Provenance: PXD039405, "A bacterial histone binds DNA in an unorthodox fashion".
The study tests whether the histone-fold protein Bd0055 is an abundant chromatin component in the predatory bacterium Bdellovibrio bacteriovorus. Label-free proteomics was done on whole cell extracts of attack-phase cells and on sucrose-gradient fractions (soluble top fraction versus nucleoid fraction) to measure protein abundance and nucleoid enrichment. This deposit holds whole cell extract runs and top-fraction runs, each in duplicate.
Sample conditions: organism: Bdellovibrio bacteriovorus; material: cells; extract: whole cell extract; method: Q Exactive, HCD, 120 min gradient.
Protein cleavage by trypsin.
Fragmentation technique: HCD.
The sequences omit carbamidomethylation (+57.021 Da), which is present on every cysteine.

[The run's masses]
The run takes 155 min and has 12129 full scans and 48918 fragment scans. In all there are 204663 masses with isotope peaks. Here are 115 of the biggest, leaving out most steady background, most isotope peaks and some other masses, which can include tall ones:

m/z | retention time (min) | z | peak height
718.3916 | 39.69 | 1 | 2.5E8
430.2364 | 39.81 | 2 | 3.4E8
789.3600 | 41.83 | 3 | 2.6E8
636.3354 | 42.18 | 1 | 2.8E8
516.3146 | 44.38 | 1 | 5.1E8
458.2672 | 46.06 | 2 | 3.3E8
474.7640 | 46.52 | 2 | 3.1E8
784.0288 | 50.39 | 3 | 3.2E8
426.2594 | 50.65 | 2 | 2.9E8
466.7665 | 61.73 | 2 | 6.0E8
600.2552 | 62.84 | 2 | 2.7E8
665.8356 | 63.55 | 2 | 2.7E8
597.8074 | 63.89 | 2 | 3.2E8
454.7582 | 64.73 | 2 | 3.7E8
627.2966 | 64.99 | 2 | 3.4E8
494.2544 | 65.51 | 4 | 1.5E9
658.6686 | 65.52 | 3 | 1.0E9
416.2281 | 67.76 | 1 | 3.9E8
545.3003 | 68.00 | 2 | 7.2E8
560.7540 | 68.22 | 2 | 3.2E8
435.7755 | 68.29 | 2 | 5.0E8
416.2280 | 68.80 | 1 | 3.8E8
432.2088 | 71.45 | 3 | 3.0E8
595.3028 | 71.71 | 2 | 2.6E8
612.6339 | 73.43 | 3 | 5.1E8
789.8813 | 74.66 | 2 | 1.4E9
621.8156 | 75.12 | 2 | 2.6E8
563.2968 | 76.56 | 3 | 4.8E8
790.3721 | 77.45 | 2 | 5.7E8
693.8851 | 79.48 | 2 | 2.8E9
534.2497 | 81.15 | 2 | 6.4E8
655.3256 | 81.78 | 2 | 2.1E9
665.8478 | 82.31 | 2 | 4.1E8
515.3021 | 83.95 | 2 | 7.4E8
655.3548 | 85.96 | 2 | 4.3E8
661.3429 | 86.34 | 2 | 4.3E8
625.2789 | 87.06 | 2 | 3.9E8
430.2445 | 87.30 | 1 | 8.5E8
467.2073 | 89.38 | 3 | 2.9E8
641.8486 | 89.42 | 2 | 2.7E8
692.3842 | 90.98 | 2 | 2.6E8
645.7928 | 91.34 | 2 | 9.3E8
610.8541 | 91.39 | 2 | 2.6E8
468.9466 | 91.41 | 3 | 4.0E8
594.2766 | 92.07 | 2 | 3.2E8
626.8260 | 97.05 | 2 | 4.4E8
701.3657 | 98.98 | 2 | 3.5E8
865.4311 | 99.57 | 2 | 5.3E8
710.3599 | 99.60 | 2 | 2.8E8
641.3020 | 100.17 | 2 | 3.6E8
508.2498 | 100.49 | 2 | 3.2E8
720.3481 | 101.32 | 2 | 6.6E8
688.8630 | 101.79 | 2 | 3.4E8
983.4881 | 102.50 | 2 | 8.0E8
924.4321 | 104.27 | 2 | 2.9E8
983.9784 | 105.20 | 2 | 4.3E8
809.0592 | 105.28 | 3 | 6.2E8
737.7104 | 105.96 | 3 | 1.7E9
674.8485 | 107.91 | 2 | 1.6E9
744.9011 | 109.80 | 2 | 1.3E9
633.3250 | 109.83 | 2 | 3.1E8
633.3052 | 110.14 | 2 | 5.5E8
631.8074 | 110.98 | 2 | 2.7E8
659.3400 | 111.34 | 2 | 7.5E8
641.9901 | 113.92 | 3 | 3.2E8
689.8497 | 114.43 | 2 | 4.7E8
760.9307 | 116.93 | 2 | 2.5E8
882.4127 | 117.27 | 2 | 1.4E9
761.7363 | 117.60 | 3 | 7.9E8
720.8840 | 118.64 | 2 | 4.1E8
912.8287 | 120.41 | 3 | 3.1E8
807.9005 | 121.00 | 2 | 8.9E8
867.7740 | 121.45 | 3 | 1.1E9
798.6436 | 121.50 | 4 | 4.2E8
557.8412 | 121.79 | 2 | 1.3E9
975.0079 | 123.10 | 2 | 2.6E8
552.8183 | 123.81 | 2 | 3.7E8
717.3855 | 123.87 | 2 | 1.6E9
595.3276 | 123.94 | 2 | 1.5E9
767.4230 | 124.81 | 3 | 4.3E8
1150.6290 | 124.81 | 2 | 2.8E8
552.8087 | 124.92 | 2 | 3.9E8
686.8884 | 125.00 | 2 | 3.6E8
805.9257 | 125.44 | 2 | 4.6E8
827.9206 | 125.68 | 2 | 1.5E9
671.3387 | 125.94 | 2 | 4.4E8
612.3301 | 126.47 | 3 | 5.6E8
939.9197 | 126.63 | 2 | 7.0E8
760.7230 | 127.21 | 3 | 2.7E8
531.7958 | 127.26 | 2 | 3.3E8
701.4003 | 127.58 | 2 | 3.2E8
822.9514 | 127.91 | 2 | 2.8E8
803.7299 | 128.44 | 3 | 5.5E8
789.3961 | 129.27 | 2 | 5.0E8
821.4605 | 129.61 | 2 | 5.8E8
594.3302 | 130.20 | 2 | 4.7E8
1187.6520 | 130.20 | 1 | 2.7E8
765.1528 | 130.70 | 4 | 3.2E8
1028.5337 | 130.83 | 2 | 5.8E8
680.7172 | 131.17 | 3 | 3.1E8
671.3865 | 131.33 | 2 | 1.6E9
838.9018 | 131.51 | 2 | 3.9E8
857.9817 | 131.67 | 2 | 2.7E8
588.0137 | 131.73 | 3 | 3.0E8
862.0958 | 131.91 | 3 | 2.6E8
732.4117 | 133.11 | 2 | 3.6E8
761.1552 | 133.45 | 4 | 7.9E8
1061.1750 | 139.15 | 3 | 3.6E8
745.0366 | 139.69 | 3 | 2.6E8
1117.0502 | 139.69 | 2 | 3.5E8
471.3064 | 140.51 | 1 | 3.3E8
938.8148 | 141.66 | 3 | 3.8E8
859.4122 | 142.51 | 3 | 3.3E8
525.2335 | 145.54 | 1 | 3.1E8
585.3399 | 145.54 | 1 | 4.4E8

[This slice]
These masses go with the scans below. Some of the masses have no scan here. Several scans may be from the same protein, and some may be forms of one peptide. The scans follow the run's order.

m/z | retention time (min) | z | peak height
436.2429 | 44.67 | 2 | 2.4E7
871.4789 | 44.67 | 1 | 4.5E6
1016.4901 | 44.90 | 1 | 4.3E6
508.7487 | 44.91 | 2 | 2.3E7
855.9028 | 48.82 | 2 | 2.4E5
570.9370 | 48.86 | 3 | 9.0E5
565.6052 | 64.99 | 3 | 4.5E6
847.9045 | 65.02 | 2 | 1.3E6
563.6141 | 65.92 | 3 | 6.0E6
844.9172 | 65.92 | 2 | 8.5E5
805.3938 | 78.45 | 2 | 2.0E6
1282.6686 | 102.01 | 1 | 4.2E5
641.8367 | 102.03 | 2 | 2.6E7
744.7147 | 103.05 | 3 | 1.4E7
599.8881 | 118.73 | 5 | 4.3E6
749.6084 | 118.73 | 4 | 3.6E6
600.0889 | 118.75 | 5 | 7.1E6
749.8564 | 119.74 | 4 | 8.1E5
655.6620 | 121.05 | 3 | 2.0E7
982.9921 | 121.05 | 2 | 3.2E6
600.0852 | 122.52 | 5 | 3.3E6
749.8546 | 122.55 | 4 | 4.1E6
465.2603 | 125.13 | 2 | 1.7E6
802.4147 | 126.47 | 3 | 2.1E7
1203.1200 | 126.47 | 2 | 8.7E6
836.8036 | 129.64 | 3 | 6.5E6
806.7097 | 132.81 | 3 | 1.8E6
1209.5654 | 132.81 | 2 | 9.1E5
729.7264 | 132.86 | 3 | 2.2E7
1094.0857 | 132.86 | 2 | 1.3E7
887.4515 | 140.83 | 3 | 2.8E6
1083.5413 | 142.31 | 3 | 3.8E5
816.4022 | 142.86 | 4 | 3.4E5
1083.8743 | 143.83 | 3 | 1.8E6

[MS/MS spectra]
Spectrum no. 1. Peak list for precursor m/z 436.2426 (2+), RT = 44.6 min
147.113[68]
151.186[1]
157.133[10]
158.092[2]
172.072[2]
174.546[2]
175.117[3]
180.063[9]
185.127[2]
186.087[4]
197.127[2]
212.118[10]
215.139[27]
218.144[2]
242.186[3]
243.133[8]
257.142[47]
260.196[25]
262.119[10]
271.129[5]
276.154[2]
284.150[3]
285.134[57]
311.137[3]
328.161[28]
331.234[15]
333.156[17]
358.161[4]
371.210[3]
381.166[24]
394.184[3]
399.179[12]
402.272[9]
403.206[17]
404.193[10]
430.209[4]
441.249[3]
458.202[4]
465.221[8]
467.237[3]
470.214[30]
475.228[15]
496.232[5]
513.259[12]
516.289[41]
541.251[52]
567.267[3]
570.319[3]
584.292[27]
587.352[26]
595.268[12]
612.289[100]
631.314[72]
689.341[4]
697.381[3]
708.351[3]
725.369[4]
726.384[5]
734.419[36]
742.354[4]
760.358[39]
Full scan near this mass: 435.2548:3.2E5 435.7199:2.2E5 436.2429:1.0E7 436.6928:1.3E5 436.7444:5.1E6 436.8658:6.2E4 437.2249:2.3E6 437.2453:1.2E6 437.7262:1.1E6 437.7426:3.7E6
Putative peptide: HFNAAALK (very strong)
From: Dys protein (dys, Q6MKN9)
What each peak is: y1 at 147.11 | AL-28 internal at 157.13 | NA-28 internal at 158.09 | AL internal at 185.13 | NA internal at 186.09 | y2-18 at 242.19 | a2 at 257.14 | y2 at 260.20 | FN internal at 262.12 | b5(2+) at 271.13 | b2 at 285.13 | NAAA internal at 328.16 | y3 at 331.23 | FNA internal at 333.16 | b3-18 at 381.17 | b3 at 399.18 | y4 at 402.27 | FNAA internal at 404.19 | b4 at 470.21 | a5 at 513.26 | b5 at 541.25 | y6-17 at 570.32 | a6 at 584.29 | y6 at 587.35 | b6-17 at 595.27 | b6 at 612.29 | a7 at 697.38 | b7-17 at 708.35 | b7 at 725.37 | y7 at 734.42

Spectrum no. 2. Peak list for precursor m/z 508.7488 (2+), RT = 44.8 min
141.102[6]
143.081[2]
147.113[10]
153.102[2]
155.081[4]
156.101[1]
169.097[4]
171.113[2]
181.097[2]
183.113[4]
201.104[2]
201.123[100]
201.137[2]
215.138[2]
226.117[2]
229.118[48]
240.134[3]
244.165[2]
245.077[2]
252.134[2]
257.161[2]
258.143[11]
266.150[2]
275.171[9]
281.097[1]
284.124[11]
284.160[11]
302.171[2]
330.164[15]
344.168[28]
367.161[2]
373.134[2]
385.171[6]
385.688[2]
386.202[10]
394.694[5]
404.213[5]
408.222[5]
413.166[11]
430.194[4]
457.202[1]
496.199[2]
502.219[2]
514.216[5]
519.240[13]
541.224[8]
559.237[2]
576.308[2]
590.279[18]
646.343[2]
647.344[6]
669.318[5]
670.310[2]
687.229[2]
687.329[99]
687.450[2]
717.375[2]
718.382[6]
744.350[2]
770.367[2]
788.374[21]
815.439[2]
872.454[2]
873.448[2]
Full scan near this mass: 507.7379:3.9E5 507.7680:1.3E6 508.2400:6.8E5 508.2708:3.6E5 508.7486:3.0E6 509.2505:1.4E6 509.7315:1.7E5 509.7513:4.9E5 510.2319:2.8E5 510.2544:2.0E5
Putative peptide: DLTPADEQK (very strong)
From: Dys protein (dys, Q6MKN9)
What each peak is: PA-28 internal at 141.10 | y1 at 147.11 | PA internal at 169.10 | a2 at 201.12 | LT internal at 215.14 | b2 at 229.12 | DE internal at 245.08 | y2-18 at 257.16 | y2-17 at 258.14 | y2 at 275.17 | PAD internal at 284.12 | a3 at 302.17 | b3 at 330.16 | y6(2+) at 344.17 | DEQ internal at 373.13 | TPAD internal at 385.17 | y7-18(2+) at 385.69 | y3-18 at 386.20 | y7(2+) at 394.69 | y3 at 404.21 | PADE internal at 413.17 | y4-17 at 502.22 | y4 at 519.24 | PADEQ internal at 541.22 | y5 at 590.28 | y6-18 at 669.32 | y6-17 at 670.31 | y6 at 687.33 | y7-18 at 770.37 | y7 at 788.37

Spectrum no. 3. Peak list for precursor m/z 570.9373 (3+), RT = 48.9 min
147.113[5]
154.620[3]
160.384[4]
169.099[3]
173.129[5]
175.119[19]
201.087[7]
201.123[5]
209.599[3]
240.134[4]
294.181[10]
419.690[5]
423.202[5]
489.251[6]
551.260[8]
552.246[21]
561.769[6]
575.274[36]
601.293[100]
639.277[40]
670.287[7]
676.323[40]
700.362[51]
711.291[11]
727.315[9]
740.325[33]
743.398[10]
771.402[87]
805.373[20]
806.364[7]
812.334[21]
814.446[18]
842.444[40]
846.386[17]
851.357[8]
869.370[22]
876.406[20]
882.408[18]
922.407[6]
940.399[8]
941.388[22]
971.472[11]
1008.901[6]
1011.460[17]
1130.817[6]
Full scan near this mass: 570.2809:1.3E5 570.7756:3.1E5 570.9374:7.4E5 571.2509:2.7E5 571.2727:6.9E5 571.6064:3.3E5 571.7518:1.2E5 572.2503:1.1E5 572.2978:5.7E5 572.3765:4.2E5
Putative peptide: IRDTDVAAETSEM[Oxidation]TR (very strong)
From: Flagellin (fliC4, Q6H8R2)
What each peak is: y1 at 175.12 | AE internal at 201.09 | y3 at 423.20 | y4 at 552.25 | b5 at 601.29 | y5 at 639.28 | y6-64 at 676.32 | b6 at 700.36 | y6 at 740.33 | b7 at 771.40 | y7-64 at 805.37 | a8 at 814.45 | b8 at 842.44 | y7-18 at 851.36 | y7 at 869.37 | y8-64 at 876.41 | y8-18 at 922.41 | y8 at 940.40 | b9 at 971.47

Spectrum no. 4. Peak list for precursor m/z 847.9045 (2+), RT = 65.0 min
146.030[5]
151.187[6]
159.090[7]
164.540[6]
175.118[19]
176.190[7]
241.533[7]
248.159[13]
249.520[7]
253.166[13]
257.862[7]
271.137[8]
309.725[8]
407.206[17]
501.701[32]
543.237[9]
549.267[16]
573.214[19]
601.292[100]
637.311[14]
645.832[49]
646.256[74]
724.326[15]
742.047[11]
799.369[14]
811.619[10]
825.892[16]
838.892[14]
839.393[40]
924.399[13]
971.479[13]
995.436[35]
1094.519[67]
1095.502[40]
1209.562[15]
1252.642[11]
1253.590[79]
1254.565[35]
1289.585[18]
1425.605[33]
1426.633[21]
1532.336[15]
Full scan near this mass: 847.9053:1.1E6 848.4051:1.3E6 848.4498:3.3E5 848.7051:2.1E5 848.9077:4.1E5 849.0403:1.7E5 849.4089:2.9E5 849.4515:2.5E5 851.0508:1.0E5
Relative to scan 3, the neutral mass is about 16.00 Da lighter. Shared peaks include scan 3's b5, b9 and y1. Shifted by that mass: scan 3's y3 to 407.21, y6 to 724.33, y8 to 924.40.
Putative peptide: IRDTDVAAETSEMTR (very strong)
From: Flagellin (fliC4, Q6H8R2)
What each peak is: y1 at 175.12 | b2-17 at 253.17 | y3 at 407.21 | b5 at 601.29 | y6 at 724.33 | parent-18(2+) at 838.89 | parent-17(2+) at 839.39 | y8 at 924.40 | b9 at 971.48 | y9 at 995.44 | y10 at 1094.52 | y11 at 1209.56 | y13 at 1425.61

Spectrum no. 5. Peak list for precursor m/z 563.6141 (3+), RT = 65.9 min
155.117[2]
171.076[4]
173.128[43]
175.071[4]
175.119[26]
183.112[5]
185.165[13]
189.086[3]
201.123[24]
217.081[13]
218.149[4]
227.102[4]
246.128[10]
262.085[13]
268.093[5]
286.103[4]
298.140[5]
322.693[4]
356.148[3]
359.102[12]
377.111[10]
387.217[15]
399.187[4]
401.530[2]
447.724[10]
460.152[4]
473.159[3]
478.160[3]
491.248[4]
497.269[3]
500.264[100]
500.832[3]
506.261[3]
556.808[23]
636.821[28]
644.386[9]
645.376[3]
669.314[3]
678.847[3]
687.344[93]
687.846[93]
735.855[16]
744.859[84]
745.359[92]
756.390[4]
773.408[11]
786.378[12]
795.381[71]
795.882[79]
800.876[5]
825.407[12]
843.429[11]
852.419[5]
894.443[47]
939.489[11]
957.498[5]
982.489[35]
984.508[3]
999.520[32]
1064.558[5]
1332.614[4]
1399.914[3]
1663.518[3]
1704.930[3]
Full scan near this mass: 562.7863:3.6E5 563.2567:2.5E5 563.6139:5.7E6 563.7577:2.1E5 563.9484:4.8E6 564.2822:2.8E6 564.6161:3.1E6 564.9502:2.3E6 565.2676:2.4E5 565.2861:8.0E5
Putative peptide: VTDTCIPEEEAIRR (very strong)
From: Dys protein (dys, Q6MKN9)
What each peak is: a2 at 173.13 | y1 at 175.12 | b2-18 at 183.11 | TD-28 internal at 189.09 | b2 at 201.12 | TD internal at 217.08 | PE internal at 227.10 | TC internal at 262.09 | b3-18 at 298.14 | y5(2+) at 322.69 | PEE internal at 356.15 | DTC-18 internal at 359.10 | DTC internal at 377.11 | y6(2+) at 387.22 | b4-18 at 399.19 | TDTC internal at 478.16 | y8(2+) at 500.26 | y9(2+) at 556.81 | y10(2+) at 636.82 | y5 at 644.39 | y11(2+) at 687.34 | y11(2+) iso1 at 687.85 | y12-18(2+) at 735.86 | y12(2+) at 744.86 | y12(2+) iso1 at 745.36 | y13-18(2+) at 786.38 | y13(2+) at 795.38 | y13(2+) iso1 at 795.88 | y8-17 at 982.49 | y8 at 999.52

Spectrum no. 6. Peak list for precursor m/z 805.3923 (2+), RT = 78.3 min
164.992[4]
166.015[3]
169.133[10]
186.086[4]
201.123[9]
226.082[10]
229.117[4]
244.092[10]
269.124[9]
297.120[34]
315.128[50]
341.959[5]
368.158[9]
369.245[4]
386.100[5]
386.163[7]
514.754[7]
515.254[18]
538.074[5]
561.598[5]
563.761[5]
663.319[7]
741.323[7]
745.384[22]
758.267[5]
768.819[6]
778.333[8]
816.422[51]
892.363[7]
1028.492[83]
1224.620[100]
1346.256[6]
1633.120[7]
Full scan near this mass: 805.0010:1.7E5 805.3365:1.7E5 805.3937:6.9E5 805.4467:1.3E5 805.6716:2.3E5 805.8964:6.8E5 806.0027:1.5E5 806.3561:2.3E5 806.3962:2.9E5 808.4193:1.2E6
Putative peptide: ENAAPVPDAPLGESSR (strong)
From: Uncharacterized protein (Bd0882, Q6MPH2)
What each peak is: NA internal at 186.09 | b2-18 at 226.08 | b2 at 244.09 | b3-18 at 297.12 | b3 at 315.13 | b4-18 at 368.16 | b4 at 386.16 | y10(2+) at 514.75 | y7 at 745.38 | y8 at 816.42 | y10 at 1028.49 | y12 at 1224.62

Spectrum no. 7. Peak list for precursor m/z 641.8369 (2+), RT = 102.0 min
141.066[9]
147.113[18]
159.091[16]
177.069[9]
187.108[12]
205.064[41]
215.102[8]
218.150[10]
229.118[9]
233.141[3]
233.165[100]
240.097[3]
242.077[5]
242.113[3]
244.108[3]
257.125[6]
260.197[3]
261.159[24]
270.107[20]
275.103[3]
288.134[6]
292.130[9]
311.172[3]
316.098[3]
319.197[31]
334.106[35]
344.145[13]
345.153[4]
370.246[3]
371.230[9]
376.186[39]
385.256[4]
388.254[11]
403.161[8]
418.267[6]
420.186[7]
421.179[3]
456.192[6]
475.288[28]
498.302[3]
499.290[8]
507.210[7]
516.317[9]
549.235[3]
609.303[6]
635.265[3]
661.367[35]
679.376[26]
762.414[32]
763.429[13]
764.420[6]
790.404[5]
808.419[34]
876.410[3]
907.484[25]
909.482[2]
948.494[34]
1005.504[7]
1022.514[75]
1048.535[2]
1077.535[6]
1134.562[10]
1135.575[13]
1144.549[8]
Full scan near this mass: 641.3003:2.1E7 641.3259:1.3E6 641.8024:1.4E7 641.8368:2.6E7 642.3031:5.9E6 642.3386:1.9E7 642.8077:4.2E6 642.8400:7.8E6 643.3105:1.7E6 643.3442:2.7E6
Putative peptide: FLDVEYQQLK (very strong)
From: Flagellin (fliC4, Q6H8R2)
What each peak is: y1 at 147.11 | DV-28 internal at 187.11 | DV internal at 215.10 | LD internal at 229.12 | a2 at 233.17 | QQ internal at 257.13 | y2 at 260.20 | b2 at 261.16 | YQ internal at 292.13 | DVE internal at 344.15 | y3-18 at 370.25 | y3-17 at 371.23 | b3 at 376.19 | y3 at 388.25 | YQQ internal at 420.19 | y4-18 at 498.30 | y4-17 at 499.29 | DVEY internal at 507.21 | y4 at 516.32 | y5 at 679.38 | y6-18 at 790.40 | y6 at 808.42 | y7 at 907.48 | y8 at 1022.51
Further peaks fit a co-eluting peptide: M[Oxidation]GEWTWGVTAK, charge 2, m/z 641.30; its peaks: b2 at 205.06 | y2 at 218.15 | y3 at 319.20 | b3 at 334.11 | y4 at 418.27 | y5 at 475.29 | y6 at 661.37 | y7 at 762.41 | y8 at 948.49 | y9 at 1077.54 | y10 at 1134.56

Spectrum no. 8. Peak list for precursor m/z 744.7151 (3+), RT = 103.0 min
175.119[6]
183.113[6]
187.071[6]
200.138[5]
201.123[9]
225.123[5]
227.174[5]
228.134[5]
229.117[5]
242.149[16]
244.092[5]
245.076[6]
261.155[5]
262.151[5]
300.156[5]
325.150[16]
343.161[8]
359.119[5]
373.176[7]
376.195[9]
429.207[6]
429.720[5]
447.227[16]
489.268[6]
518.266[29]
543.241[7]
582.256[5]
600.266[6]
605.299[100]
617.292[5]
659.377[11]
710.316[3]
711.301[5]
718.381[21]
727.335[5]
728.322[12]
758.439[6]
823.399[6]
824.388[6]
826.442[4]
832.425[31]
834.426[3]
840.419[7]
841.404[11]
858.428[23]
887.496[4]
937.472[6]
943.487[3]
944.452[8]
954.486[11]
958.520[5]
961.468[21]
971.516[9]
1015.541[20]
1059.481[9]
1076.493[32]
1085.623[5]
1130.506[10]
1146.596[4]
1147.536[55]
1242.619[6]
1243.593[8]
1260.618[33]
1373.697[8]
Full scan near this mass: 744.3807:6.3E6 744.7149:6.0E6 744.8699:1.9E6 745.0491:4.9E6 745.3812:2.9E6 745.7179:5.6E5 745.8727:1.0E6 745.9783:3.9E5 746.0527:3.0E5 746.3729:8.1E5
Putative peptide: LQSTSNNLLIADENLSAANSR as its M+1 isotope (very strong)
From: Flagellin (fliC4, Q6H8R2)
What each peak is: y1 at 175.12 | LS-18 internal at 183.11 | AD internal at 187.07 | NL-28 internal at 200.14 | LS internal at 201.12 | b2-17 at 225.12 | LL internal at 227.17 | NL internal at 228.13 | b2 at 242.15 | EN internal at 244.09 | DE internal at 245.08 | y2 at 262.15 | IAD internal at 300.16 | DEN internal at 359.12 | y3 at 376.20 | SNNL internal at 429.21 | y4 at 447.23 | y5 at 518.27 | y6 at 605.30 | y7 at 718.38 | b7-18 at 727.34 | b7-17 at 728.32 | y8 at 832.43 | b8-18 at 840.42 | b8-17 at 841.40 | b8 at 858.43 | b9-17 at 954.49 | y9 at 961.47 | b9 at 971.52 | y10 at 1076.49 | y11-17 at 1130.51 | y11 at 1147.54 | y12-17 at 1243.59 | y12 at 1260.62 | y13 at 1373.70

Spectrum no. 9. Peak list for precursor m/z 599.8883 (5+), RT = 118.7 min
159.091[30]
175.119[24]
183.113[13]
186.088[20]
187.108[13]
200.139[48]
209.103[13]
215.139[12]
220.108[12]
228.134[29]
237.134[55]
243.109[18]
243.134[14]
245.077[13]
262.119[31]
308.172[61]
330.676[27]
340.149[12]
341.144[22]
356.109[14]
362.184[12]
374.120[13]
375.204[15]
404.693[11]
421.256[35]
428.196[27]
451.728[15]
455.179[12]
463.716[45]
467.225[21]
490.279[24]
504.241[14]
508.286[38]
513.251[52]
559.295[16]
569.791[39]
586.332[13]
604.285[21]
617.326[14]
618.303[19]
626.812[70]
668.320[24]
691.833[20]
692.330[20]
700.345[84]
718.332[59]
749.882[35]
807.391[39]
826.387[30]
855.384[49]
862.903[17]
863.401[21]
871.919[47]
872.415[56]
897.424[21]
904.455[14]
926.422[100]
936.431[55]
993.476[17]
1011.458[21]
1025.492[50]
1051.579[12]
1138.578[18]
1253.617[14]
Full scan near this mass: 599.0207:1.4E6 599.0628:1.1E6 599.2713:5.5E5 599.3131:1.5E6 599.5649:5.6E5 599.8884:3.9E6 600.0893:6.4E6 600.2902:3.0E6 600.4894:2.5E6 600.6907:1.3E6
Putative peptide: VHAISCTGANLEEDVFNLVAHNHYER (very strong)
From: Dys protein (dys, Q6MKN9)
What each peak is: y1 at 175.12 | AN internal at 186.09 | NL-28 internal at 200.14 | HA internal at 209.10 | LE-28 internal at 215.14 | NL internal at 228.13 | b2 at 237.13 | GAN internal at 243.11 | LE internal at 243.13 | ED internal at 245.08 | FN internal at 262.12 | b3 at 308.17 | EED-18 internal at 356.11 | EED internal at 374.12 | FNL internal at 375.20 | b8-18(2+) at 404.69 | b4 at 421.26 | y6(2+) at 428.20 | y7(2+) at 463.72 | y3 at 467.23 | b5-18 at 490.28 | y8-18(2+) at 504.24 | b5 at 508.29 | y8(2+) at 513.25 | y9(2+) at 569.79 | y4 at 604.29 | y10(2+) at 626.81 | b6 at 668.32 | y11(2+) at 700.35 | y5 at 718.33 | y12(2+) at 749.88 | y13(2+) at 807.39 | b8 at 826.39 | y6 at 855.38 | y14-18(2+) at 862.90 | b16-18(2+) at 863.40 | y14(2+) at 871.92 | y14(2+) iso1 at 872.42 | b9 at 897.42 | y7 at 926.42 | y15(2+) at 936.43 | b10 at 1011.46 | y8 at 1025.49 | y9 at 1138.58

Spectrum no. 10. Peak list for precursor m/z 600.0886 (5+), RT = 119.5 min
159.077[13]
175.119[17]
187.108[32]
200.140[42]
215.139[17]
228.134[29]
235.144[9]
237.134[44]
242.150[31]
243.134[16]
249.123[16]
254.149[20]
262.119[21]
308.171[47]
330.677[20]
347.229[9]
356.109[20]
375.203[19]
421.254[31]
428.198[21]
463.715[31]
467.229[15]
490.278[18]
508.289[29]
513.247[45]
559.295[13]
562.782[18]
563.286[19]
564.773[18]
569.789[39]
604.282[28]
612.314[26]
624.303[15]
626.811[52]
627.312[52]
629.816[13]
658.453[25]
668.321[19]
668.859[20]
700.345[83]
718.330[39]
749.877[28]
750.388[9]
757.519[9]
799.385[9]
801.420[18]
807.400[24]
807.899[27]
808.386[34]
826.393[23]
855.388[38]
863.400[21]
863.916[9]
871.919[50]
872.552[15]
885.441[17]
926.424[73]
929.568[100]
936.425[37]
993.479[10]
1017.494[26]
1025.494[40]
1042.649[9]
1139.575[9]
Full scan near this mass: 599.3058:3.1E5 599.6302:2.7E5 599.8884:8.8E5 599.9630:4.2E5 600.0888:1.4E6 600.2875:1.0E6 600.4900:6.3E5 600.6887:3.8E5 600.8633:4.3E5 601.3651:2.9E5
Putative peptide: VHAISCTGANLEEDVFNLVAHNHYER as its M+1 isotope (strong)
From: Dys protein (dys, Q6MKN9)
What each peak is: TG internal at 159.08 | y1 at 175.12 | NL-28 internal at 200.14 | LE-28 internal at 215.14 | NL internal at 228.13 | b2 at 237.13 | LE internal at 243.13 | FN internal at 262.12 | b3 at 308.17 | FNL internal at 375.20 | b4 at 421.25 | y6(2+) at 428.20 | y7(2+) at 463.72 | y3 at 467.23 | b5-18 at 490.28 | b5 at 508.29 | y8(2+) at 513.25 | b11(2+) at 562.78 | b11(2+) iso1 at 563.29 | y9(2+) at 569.79 | y4 at 604.28 | y10(2+) at 626.81 | b12(2+) at 627.31 | b6 at 668.32 | y11(2+) at 700.35 | y5 at 718.33 | y12(2+) at 749.88 | y13(2+) at 807.40 | y13(2+) iso1 at 807.90 | b8-18 at 808.39 | b8 at 826.39 | y6 at 855.39 | b16-18(2+) at 863.40 | y14(2+) at 871.92 | y7 at 926.42 | y15(2+) at 936.43 | y8 at 1025.49

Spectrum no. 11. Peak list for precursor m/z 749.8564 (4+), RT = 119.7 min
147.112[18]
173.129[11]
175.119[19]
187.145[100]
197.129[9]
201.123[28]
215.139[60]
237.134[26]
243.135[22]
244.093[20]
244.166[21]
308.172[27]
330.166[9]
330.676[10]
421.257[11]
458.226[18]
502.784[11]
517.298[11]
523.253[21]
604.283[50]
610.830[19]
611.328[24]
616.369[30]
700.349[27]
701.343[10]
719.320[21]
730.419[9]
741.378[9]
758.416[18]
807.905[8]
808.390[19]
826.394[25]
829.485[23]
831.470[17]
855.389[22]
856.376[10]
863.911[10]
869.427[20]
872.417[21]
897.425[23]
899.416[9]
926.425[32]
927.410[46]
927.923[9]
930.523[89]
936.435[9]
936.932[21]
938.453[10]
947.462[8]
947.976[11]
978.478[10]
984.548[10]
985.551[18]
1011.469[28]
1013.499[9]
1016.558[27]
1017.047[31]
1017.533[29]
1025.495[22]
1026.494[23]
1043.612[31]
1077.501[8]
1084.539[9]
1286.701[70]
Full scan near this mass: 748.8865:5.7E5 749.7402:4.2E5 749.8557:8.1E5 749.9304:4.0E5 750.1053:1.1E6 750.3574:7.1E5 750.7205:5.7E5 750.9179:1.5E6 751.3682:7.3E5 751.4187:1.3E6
Putative peptide: VHAISCTGANLEEDVFNLVAHDHYER (very strong)
From: Dys protein (dys, Q6MKN9) (or a close relative)
What each peak is: y1 at 175.12 | b2 at 237.13 | b3 at 308.17 | b4 at 421.26 | y4 at 604.28 | y5 at 719.32 | y12-18(2+) at 741.38 | b8-18 at 808.39 | b8 at 826.39 | y6 at 856.38 | y14-17(2+) at 863.91 | a9 at 869.43 | b16(2+) at 872.42 | b9 at 897.43 | y7 at 927.41 | y15-18(2+) at 927.92 | y15(2+) at 936.93 | b10 at 1011.47 | y8 at 1026.49 | y18-17(2+) at 1077.50

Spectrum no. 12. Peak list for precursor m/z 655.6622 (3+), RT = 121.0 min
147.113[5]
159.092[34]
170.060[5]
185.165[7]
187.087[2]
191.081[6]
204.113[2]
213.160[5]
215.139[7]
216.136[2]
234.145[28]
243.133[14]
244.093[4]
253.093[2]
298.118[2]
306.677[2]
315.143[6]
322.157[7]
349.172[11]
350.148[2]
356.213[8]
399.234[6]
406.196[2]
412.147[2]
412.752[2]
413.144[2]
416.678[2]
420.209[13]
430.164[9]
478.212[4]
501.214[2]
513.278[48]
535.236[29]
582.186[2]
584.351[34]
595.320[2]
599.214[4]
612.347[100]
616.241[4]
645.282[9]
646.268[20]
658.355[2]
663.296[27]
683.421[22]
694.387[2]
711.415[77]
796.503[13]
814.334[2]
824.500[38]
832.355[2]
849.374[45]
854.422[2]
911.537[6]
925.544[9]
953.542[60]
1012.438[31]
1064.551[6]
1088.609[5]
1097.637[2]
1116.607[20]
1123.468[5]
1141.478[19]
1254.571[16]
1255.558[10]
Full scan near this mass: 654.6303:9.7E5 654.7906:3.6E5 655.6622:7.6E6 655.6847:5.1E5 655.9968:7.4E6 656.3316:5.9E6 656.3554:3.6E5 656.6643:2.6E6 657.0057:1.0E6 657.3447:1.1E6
Putative peptide: RIENVVLEYWQDADSK (very strong)
From: Dys protein (dys, Q6MKN9)
What each peak is: y1 at 147.11 | imm. W at 159.09 | VL-28 internal at 185.17 | VL internal at 213.16 | IE-28 internal at 215.14 | y2-18 at 216.14 | y2 at 234.15 | IE internal at 243.13 | EN internal at 244.09 | b5(2+) at 306.68 | WQ internal at 315.14 | YW-28 internal at 322.16 | y3 at 349.17 | YW internal at 350.15 | b6(2+) at 356.21 | b3 at 399.23 | LEY internal at 406.20 | b7(2+) at 412.75 | y7-17(2+) at 416.68 | y4 at 420.21 | YWQ internal at 478.21 | b4 at 513.28 | y5 at 535.24 | a5 at 584.35 | b5-17 at 595.32 | b5 at 612.35 | y6-18 at 645.28 | y6-17 at 646.27 | y6 at 663.30 | a6 at 683.42 | b6-17 at 694.39 | b6 at 711.42 | a7 at 796.50 | b7 at 824.50 | y7-17 at 832.36 | y7 at 849.37 | a8 at 925.54 | b8 at 953.54 | y8 at 1012.44 | a9 at 1088.61 | b9 at 1116.61 | y9-18 at 1123.47 | y9 at 1141.48 | y10 at 1254.57

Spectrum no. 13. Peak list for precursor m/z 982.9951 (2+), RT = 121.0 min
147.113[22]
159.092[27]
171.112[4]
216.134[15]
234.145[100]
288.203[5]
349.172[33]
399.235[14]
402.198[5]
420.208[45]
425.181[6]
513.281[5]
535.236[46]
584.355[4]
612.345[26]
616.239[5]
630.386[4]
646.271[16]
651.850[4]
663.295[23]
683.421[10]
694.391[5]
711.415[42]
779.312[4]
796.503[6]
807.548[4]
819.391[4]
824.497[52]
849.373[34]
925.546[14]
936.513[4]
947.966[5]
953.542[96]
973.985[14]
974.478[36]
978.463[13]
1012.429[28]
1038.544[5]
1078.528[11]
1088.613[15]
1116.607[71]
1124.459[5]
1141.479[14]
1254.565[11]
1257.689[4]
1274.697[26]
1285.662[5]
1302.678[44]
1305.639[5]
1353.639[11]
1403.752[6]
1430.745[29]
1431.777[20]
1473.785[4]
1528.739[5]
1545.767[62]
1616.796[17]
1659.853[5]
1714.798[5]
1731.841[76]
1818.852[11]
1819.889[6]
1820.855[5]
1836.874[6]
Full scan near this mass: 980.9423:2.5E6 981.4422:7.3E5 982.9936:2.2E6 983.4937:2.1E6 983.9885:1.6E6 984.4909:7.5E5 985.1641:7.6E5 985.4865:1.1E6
Same neutral mass as scan 12, in a different charge state and at about the same time. The peaks in common include that scan's y3, y4, y5, y6, y7, y8, y9 and y10.
Putative peptide: RIENVVLEYWQDADSK (strong)
From: Dys protein (dys, Q6MKN9)
What each peak is: y1 at 147.11 | imm. W at 159.09 | y2-18 at 216.13 | y2 at 234.15 | y3 at 349.17 | b3 at 399.24 | y4-18 at 402.20 | y4 at 420.21 | b4 at 513.28 | y5 at 535.24 | a5 at 584.36 | b5 at 612.35 | y6-17 at 646.27 | b10(2+) at 651.85 | y6 at 663.30 | a6 at 683.42 | b6-17 at 694.39 | b6 at 711.42 | a7 at 796.50 | b7 at 824.50 | y7 at 849.37 | a8 at 925.55 | b8-17 at 936.51 | b8 at 953.54 | parent-18(2+) at 973.99 | parent-17(2+) at 974.48 | y8 at 1012.43 | a9 at 1088.61 | b9 at 1116.61 | y9-17 at 1124.46 | y9 at 1141.48 | y10 at 1254.57 | a10 at 1274.70 | b10-17 at 1285.66 | b10 at 1302.68 | y11 at 1353.64 | b11 at 1430.75 | b12-17 at 1528.74 | b12 at 1545.77 | b13 at 1616.80 | b14-17 at 1714.80 | b14 at 1731.84 | b15 at 1818.85

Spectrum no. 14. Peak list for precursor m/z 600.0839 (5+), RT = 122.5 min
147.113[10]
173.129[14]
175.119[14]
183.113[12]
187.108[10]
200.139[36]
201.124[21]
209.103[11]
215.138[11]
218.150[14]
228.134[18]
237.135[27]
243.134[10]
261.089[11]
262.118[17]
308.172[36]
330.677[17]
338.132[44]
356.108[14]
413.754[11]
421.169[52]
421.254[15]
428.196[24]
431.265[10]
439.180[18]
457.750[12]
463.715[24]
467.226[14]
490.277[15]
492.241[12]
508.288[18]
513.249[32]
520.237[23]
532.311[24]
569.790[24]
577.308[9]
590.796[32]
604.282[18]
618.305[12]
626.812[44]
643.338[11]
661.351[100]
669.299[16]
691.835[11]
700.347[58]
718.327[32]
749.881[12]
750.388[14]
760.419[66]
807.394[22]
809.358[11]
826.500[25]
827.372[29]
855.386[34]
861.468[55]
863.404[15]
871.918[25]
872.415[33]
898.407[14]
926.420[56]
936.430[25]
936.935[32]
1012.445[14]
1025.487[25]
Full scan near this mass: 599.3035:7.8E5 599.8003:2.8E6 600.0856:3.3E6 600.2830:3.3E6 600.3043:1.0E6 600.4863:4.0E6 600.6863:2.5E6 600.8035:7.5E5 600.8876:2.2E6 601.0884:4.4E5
Putative peptide: VHAISCTGANLEEDVFNLVAHNHYER as its M+1 isotope (strong)
From: Dys protein (dys, Q6MKN9)
What each peak is: IS-28 internal at 173.13 | y1 at 175.12 | IS-18 internal at 183.11 | NL-28 internal at 200.14 | IS internal at 201.12 | HA internal at 209.10 | LE-28 internal at 215.14 | NL internal at 228.13 | b2 at 237.14 | LE internal at 243.13 | FN internal at 262.12 | b3 at 308.17 | b4 at 421.25 | y6(2+) at 428.20 | y7(2+) at 463.72 | y3 at 467.23 | b5-18 at 490.28 | b5 at 508.29 | y8(2+) at 513.25 | y9(2+) at 569.79 | y4 at 604.28 | y10(2+) at 626.81 | y11(2+) at 700.35 | y5 at 718.33 | y12(2+) at 749.88 | y12(2+) iso1 at 750.39 | y13(2+) at 807.39 | y6 at 855.39 | b16-18(2+) at 863.40 | y14(2+) at 871.92 | y14(2+) iso1 at 872.42 | y7 at 926.42 | y15(2+) at 936.43 | y15(2+) iso1 at 936.94 | y8 at 1025.49

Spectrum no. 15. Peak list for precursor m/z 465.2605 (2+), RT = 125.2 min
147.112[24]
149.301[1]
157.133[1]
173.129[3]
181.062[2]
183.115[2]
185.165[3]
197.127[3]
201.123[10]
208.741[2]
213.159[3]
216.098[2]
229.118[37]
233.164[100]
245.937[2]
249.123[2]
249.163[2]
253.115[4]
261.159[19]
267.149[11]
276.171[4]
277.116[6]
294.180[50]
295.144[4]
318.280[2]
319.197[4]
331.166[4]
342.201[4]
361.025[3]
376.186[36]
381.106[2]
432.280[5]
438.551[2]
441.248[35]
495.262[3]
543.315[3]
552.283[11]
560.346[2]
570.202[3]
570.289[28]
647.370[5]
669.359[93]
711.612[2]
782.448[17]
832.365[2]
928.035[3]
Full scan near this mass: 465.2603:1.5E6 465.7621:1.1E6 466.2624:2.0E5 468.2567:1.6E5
Putative peptide: FIVEFFK (very strong)
From: Uncharacterized protein (Bd1909, Q6MLU5)
What each peak is: y1 at 147.11 | IV-28 internal at 185.17 | VE-28 internal at 201.12 | IV internal at 213.16 | VE internal at 229.12 | a2 at 233.16 | EF-28 internal at 249.12 | b2 at 261.16 | FF-28 internal at 267.15 | y2-18 at 276.17 | EF internal at 277.12 | y2 at 294.18 | FF internal at 295.14 | IVE internal at 342.20 | VEF internal at 376.19 | y3 at 441.25 | y4-18 at 552.28 | y4 at 570.29 | y5 at 669.36 | y6 at 782.45

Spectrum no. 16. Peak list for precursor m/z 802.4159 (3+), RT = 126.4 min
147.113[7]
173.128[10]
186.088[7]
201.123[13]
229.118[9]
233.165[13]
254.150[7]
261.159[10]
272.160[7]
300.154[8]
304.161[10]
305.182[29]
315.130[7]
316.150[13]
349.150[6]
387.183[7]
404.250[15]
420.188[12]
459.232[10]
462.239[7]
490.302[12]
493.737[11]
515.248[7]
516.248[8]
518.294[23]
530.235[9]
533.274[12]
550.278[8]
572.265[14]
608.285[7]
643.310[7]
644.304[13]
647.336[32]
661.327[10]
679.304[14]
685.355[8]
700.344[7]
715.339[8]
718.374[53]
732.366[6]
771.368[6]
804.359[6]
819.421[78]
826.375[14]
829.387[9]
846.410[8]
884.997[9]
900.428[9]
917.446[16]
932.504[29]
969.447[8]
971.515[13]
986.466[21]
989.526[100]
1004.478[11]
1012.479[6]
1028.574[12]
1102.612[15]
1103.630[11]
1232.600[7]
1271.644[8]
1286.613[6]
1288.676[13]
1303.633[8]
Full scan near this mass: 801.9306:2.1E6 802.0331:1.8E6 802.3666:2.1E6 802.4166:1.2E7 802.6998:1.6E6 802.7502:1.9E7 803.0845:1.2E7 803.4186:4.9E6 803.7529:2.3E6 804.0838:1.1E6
Putative peptide: ISFNAGAANASIDALGLTAENVGTK (very strong)
From: Flagellin (fliC4, Q6H8R2)
What each peak is: y1 at 147.11 | a2 at 173.13 | NA internal at 186.09 | b2 at 201.12 | ID internal at 229.12 | ASI-18 internal at 254.15 | ASI internal at 272.16 | IDA internal at 300.15 | y3 at 305.18 | AEN internal at 315.13 | SID internal at 316.15 | SFN internal at 349.15 | y4 at 404.25 | SFNA internal at 420.19 | b4 at 462.24 | b5-17 at 516.25 | y5 at 518.29 | b5 at 533.27 | b7-17 at 644.30 | y6 at 647.34 | b7 at 661.33 | b8-17 at 715.34 | y7 at 718.37 | b8 at 732.37 | y8 at 819.42 | b9-17 at 829.39 | b9 at 846.41 | b10-17 at 900.43 | b10 at 917.45 | y9 at 932.50 | y10-18 at 971.52 | b11-18 at 986.47 | y10 at 989.53 | b11 at 1004.48 | y11 at 1102.61 | b13 at 1232.60 | y13-17 at 1271.64 | b14-17 at 1286.61 | y13 at 1288.68 | b14 at 1303.63

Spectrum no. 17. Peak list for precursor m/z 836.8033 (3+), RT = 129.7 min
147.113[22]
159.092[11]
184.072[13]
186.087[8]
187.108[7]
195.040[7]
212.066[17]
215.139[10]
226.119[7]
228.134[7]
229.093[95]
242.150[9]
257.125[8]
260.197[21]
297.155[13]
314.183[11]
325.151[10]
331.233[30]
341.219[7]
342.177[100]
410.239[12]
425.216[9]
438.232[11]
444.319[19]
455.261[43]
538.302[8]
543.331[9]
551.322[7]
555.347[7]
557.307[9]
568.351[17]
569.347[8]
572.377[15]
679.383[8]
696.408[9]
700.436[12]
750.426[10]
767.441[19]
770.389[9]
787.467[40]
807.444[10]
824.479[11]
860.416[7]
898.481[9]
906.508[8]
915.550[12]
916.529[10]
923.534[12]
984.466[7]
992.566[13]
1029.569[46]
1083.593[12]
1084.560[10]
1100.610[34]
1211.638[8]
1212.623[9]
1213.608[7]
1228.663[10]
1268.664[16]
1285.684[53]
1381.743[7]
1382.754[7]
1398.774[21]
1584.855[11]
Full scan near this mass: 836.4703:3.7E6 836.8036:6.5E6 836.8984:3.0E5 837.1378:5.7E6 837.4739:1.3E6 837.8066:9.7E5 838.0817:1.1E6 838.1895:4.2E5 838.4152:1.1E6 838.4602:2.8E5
Putative peptide: NNILLQAGVSVLGQANQSQQLALK as its M+1 isotope (very strong)
From: Flagellin (fliC4, Q6H8R2)
What each peak is: y1 at 147.11 | GQ internal at 186.09 | VS internal at 187.11 | b2-17 at 212.07 | NI internal at 228.13 | b2 at 229.09 | LQ internal at 242.15 | QQ internal at 257.13 | y2 at 260.20 | a3 at 314.18 | b3-17 at 325.15 | y3 at 331.23 | NIL internal at 341.22 | b3 at 342.18 | b4-17 at 438.23 | y4 at 444.32 | b4 at 455.26 | b5-17 at 551.32 | y5-17 at 555.35 | b5 at 568.35 | y5 at 572.38 | b6-17 at 679.38 | b6 at 696.41 | y6 at 700.44 | b7 at 767.44 | y7 at 787.47 | b8-17 at 807.44 | y18(2+) at 906.51 | b9 at 923.53 | b10-18 at 992.57 | y9 at 1029.57 | y10-17 at 1083.59 | y10 at 1100.61 | y11-17 at 1211.64 | y11 at 1228.66 | y12-17 at 1268.66 | y12 at 1285.68 | y13-17 at 1381.74 | y13-17 iso1 at 1382.75 | y13 at 1398.77 | y15 at 1584.86

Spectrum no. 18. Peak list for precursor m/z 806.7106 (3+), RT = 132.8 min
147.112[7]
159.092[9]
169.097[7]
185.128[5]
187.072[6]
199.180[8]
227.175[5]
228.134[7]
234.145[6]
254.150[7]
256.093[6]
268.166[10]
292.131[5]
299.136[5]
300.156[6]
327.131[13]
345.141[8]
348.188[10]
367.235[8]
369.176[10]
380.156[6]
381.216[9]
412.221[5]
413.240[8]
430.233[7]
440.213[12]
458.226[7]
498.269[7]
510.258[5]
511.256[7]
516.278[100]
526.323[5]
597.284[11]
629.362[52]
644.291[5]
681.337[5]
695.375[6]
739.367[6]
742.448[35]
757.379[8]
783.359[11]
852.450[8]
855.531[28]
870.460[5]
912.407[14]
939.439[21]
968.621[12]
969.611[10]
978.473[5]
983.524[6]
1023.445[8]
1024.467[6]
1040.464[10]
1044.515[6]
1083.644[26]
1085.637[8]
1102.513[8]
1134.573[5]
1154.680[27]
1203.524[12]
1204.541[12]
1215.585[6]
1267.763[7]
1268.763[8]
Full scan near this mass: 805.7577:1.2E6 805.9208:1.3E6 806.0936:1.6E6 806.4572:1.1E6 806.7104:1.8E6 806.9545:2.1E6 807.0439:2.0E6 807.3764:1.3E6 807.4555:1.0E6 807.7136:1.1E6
Putative peptide: PAVVAGAEEDYLYQEWSEFSK (very strong)
From: Uncharacterized protein (Bd0882, Q6MPH2)
What each peak is: y1 at 147.11 | imm. W at 159.09 | b2 at 169.10 | VAG internal at 228.13 | y2 at 234.15 | b3 at 268.17 | b4 at 367.24 | y3 at 381.22 | y4 at 510.26 | y5 at 597.28 | b8 at 695.38 | y6 at 783.36 | y7 at 912.41 | b10 at 939.44 | y8-17 at 1023.45 | y8 at 1040.46 | b11 at 1102.51 | y9 at 1203.52 | b12 at 1215.59

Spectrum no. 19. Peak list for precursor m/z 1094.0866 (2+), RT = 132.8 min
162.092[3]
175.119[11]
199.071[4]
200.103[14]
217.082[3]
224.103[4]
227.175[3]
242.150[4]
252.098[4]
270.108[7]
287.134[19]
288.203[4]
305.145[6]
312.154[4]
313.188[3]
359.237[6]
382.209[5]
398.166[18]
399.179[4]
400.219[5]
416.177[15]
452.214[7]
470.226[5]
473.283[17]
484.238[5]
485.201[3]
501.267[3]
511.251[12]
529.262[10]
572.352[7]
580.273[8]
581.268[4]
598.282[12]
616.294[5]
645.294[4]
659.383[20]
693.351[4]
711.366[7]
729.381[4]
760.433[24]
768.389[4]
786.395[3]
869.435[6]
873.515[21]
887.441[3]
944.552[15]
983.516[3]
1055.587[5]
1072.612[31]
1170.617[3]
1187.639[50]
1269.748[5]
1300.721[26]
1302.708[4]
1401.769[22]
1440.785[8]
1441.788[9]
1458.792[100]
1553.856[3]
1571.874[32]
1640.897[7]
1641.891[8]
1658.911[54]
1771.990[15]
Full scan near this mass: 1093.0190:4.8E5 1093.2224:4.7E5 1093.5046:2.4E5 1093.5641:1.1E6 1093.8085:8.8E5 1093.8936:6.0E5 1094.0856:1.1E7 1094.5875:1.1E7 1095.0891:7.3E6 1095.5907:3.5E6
Putative peptide: ESAQLSLGTIDQALTSVNAIR (very strong)
From: Flagellin (fliC4, Q6H8R2)
What each peak is: y1 at 175.12 | b2-18 at 199.07 | AQ internal at 200.10 | b2 at 217.08 | QL internal at 242.15 | b3-18 at 270.11 | SAQ internal at 287.13 | y2 at 288.20 | AQL internal at 313.19 | y3 at 359.24 | b4-18 at 398.17 | SAQL internal at 400.22 | b4 at 416.18 | y4 at 473.28 | a5 at 501.27 | b5-18 at 511.25 | b5 at 529.26 | y5 at 572.35 | b6-18 at 598.28 | b6 at 616.29 | y6 at 659.38 | b7-18 at 711.37 | b7 at 729.38 | y7 at 760.43 | b8-18 at 768.39 | b8 at 786.40 | b9-18 at 869.44 | y8 at 873.52 | b9 at 887.44 | y9 at 944.55 | y10-17 at 1055.59 | y10 at 1072.61 | y11-17 at 1170.62 | y11 at 1187.64 | y12 at 1300.72 | y13 at 1401.77 | y14-18 at 1440.79 | y14-18 iso1 at 1441.79 | y14 at 1458.79 | y15-18 at 1553.86 | y15 at 1571.87 | y16-18 at 1640.90 | y16-17 at 1641.89 | y16 at 1658.91 | y17 at 1771.99

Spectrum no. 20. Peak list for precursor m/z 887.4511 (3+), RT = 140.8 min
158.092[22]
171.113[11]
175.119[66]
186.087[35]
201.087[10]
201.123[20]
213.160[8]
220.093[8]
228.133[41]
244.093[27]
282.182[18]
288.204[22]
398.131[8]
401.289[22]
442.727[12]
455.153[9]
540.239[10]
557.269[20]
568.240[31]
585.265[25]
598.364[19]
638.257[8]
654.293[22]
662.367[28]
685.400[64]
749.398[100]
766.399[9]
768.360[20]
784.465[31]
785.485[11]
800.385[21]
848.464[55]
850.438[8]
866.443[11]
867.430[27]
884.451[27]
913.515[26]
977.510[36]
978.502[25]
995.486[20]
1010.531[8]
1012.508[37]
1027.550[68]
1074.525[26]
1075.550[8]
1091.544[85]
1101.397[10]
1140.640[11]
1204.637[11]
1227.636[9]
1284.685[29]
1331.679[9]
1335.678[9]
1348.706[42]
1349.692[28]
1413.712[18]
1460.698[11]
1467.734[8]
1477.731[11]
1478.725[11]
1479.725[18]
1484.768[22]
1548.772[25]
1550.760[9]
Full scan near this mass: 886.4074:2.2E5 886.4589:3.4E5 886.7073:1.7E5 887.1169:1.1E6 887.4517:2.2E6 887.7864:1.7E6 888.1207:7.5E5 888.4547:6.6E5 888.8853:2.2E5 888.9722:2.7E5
Putative peptide: NANDGISLVQVAEGSLNEVSNM[Oxidation]LIR as its M+1 isotope (very strong)
From: Flagellin (fliC4, Q6H8R2)
What each peak is: a2 at 158.09 | GI internal at 171.11 | y1 at 175.12 | b2 at 186.09 | AE internal at 201.09 | IS internal at 201.12 | LV internal at 213.16 | VQ internal at 228.13 | NE internal at 244.09 | y2 at 288.20 | b4-17 at 398.13 | y3 at 401.29 | b5-17 at 455.15 | a6 at 557.27 | b6-17 at 568.24 | b6 at 585.27 | y5-64 at 598.36 | b7-18 at 654.29 | y5 at 662.37 | y6-64 at 685.40 | y6 at 749.40 | b8-17 at 768.36 | y7-64 at 784.47 | y7 at 848.46 | b9-18 at 866.44 | b9-17 at 867.43 | b9 at 884.45 | y8-64 at 913.52 | y8 at 977.51 | b10-17 at 995.49 | b10 at 1012.51 | y9-64 at 1027.55 | y9-17 at 1074.53 | y9 at 1091.54 | y10-64 at 1140.64 | y10 at 1204.64 | y12-64 at 1284.69 | y12-17 at 1331.68 | y12 at 1348.71 | y13-17 at 1460.70 | y13 at 1477.73 | y13 iso1 at 1478.73 | y13 iso2 at 1479.73 | y14-64 at 1484.77 | y14 at 1548.77

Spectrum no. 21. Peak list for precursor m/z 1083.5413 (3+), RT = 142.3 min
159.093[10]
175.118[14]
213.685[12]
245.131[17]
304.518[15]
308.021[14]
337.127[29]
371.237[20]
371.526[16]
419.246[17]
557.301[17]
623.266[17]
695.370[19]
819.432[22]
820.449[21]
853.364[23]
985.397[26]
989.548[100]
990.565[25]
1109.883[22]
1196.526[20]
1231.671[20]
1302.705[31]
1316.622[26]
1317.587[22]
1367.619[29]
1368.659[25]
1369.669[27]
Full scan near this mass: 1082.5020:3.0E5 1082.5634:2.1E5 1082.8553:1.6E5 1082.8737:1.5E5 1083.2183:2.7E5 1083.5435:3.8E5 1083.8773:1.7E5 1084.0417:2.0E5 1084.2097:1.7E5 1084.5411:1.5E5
Putative peptide: LHMDNGGQMLVTLAGAM[Oxidation]STAELGLSLAEMIR as its M+2 isotope (very weak); alternatively LHMDNGGQM[Oxidation]LVTLAGAMSTAELGLSLAEMIR as its M+2 isotope (very weak)
From: Dys protein (dys, Q6MKN9), if the peptide is right
What each peak is for the first candidate: y1 at 175.12 | y3 at 419.25 | y7 at 819.43 | b8 at 853.36 | y9 at 989.55 | y11 at 1231.67 | y12 at 1302.71

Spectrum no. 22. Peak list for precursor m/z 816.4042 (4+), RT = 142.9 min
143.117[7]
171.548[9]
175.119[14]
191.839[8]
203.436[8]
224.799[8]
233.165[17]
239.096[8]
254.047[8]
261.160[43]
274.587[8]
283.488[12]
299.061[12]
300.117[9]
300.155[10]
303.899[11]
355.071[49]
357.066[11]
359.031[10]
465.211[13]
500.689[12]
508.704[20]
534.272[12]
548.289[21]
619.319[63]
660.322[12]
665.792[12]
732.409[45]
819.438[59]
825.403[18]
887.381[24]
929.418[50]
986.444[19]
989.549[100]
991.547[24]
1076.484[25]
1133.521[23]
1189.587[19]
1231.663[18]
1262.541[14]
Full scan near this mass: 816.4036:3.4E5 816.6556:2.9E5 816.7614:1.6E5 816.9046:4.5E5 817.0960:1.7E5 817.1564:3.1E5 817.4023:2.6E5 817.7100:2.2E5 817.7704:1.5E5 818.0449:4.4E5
Putative peptide: LHM[Oxidation]DNGGQM[Oxidation]LVTLAGAMSTAELGLSLAEMIR (moderate); alternatively LHMDNGGQM[Oxidation]LVTLAGAM[Oxidation]STAELGLSLAEMIR (very weak); alternatively LHM[Oxidation]DNGGQMLVTLAGAM[Oxidation]STAELGLSLAEMIR (very weak)
From: Dys protein (dys, Q6MKN9)
What each peak is for the first candidate: y1 at 175.12 | ELG internal at 300.16 | b9(2+) at 508.70 | y4 at 548.29 | y5 at 619.32 | y6 at 732.41 | y7 at 819.44 | y9 at 989.55 | y11 at 1231.66

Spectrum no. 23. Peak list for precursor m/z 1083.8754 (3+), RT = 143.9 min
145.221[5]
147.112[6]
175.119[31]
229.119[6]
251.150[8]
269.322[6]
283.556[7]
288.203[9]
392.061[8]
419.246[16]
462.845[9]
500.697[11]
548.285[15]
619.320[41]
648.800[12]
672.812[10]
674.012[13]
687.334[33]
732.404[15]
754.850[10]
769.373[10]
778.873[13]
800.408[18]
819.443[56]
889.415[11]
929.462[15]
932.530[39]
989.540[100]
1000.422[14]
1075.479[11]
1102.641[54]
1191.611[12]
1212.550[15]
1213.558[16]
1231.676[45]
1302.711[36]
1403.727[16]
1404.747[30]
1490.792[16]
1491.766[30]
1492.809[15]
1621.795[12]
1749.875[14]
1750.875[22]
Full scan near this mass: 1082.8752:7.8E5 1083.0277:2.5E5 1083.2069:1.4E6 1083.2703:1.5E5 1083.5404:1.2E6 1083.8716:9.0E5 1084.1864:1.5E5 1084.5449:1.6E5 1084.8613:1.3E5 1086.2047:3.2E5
Putative peptide: LHMDNGGQM[Oxidation]LVTLAGAMSTAELGLSLAEMIR as its M+3 isotope (moderate); alternatively LHM[Oxidation]DNGGQMLVTLAGAMSTAELGLSLAEMIR as its M+3 isotope (very weak)
From: Dys protein (dys, Q6MKN9)
What each peak is for the first candidate: y1 at 175.12 | b2 at 251.15 | y2 at 288.20 | y3 at 419.25 | b9(2+) at 500.70 | y4 at 548.29 | y5 at 619.32 | b12-17(2+) at 648.80 | y6 at 732.40 | b15-17(2+) at 769.37 | y7 at 819.44 | y8 at 932.53 | y9 at 989.54 | y10 at 1102.64 | b11 at 1212.55 | b11 iso1 at 1213.56 | y11 at 1231.68 | y12 at 1302.71 | y14 at 1490.79 | y17 at 1749.88 | y17 iso1 at 1750.88

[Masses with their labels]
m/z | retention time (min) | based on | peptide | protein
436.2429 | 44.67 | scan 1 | HFNAAALK | dys
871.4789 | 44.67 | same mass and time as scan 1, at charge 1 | HFNAAALK | dys
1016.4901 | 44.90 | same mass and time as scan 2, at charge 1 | DLTPADEQK | dys
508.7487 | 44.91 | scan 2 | DLTPADEQK | dys
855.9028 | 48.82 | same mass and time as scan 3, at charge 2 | IRDTDVAAETSEM[Oxidation]TR | fliC4
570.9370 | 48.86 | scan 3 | IRDTDVAAETSEM[Oxidation]TR | fliC4
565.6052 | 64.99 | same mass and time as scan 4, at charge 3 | IRDTDVAAETSEMTR | fliC4
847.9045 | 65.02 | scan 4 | IRDTDVAAETSEMTR | fliC4
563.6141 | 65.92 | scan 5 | VTDTCIPEEEAIRR | dys
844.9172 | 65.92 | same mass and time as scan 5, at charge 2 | VTDTCIPEEEAIRR | dys
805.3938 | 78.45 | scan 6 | ENAAPVPDAPLGESSR | Uncharacterized protein (Q6MPH2)
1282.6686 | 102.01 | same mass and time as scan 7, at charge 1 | FLDVEYQQLK | fliC4
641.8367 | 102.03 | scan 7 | FLDVEYQQLK | fliC4
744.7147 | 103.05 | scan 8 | LQSTSNNLLIADENLSAANSR as its M+1 isotope | fliC4
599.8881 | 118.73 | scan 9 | VHAISCTGANLEEDVFNLVAHNHYER | dys
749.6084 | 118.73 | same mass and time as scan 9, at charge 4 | VHAISCTGANLEEDVFNLVAHNHYER | dys
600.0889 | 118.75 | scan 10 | VHAISCTGANLEEDVFNLVAHNHYER as its M+1 isotope | dys
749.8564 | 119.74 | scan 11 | VHAISCTGANLEEDVFNLVAHDHYER | dys (or a close relative)
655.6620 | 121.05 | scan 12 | RIENVVLEYWQDADSK | dys
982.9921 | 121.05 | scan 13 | RIENVVLEYWQDADSK | dys
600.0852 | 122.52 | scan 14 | VHAISCTGANLEEDVFNLVAHNHYER as its M+1 isotope | dys
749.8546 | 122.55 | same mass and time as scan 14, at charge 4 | VHAISCTGANLEEDVFNLVAHNHYER as its M+1 isotope | dys
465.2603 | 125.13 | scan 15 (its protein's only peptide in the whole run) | FIVEFFK | Uncharacterized protein (Q6MLU5) (rests on one peptide)
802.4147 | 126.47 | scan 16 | ISFNAGAANASIDALGLTAENVGTK | fliC4
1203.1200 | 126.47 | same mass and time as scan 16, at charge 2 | ISFNAGAANASIDALGLTAENVGTK | fliC4
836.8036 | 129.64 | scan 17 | NNILLQAGVSVLGQANQSQQLALK as its M+1 isotope | fliC4
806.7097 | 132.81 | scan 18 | PAVVAGAEEDYLYQEWSEFSK | Uncharacterized protein (Q6MPH2)
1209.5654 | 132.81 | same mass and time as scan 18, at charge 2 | PAVVAGAEEDYLYQEWSEFSK | Uncharacterized protein (Q6MPH2)
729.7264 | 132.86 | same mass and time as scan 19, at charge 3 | ESAQLSLGTIDQALTSVNAIR | fliC4
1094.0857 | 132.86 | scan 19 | ESAQLSLGTIDQALTSVNAIR | fliC4
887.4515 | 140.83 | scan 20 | NANDGISLVQVAEGSLNEVSNM[Oxidation]LIR as its M+1 isotope | fliC4
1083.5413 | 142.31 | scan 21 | LHMDNGGQMLVTLAGAM[Oxidation]STAELGLSLAEMIR as its M+2 isotope (only a guess) | dys, if the peptide is right
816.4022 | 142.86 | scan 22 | LHM[Oxidation]DNGGQM[Oxidation]LVTLAGAMSTAELGLSLAEMIR (site uncertain) | dys
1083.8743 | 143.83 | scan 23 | LHMDNGGQM[Oxidation]LVTLAGAMSTAELGLSLAEMIR as its M+3 isotope (site uncertain) | dys

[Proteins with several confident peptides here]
- Scans 1, 2, 5, 9, 10, 11, 12, 13, 14, 22 and 23: 7 peptides of Dys protein (dys, Q6MKN9). These scans cover residues 14-21, 29-59, 63-88, 94-102 and 111-139 of its 323 residues. 1 of the peptides could also come from a close relative. Scan 21 may belong here too.
- Scans 3, 4, 7, 8, 16, 17, 19 and 20: 7 peptides of Flagellin (fliC4, Q6H8R2). These scans cover residues 67-91, 111-120, 160-205 and 215-274 of its 277 residues.
- Scans 6 and 18: 2 peptides of Uncharacterized protein (Bd0882, Q6MPH2). These scans cover residues 12-27 and 65-85 of its 102 residues.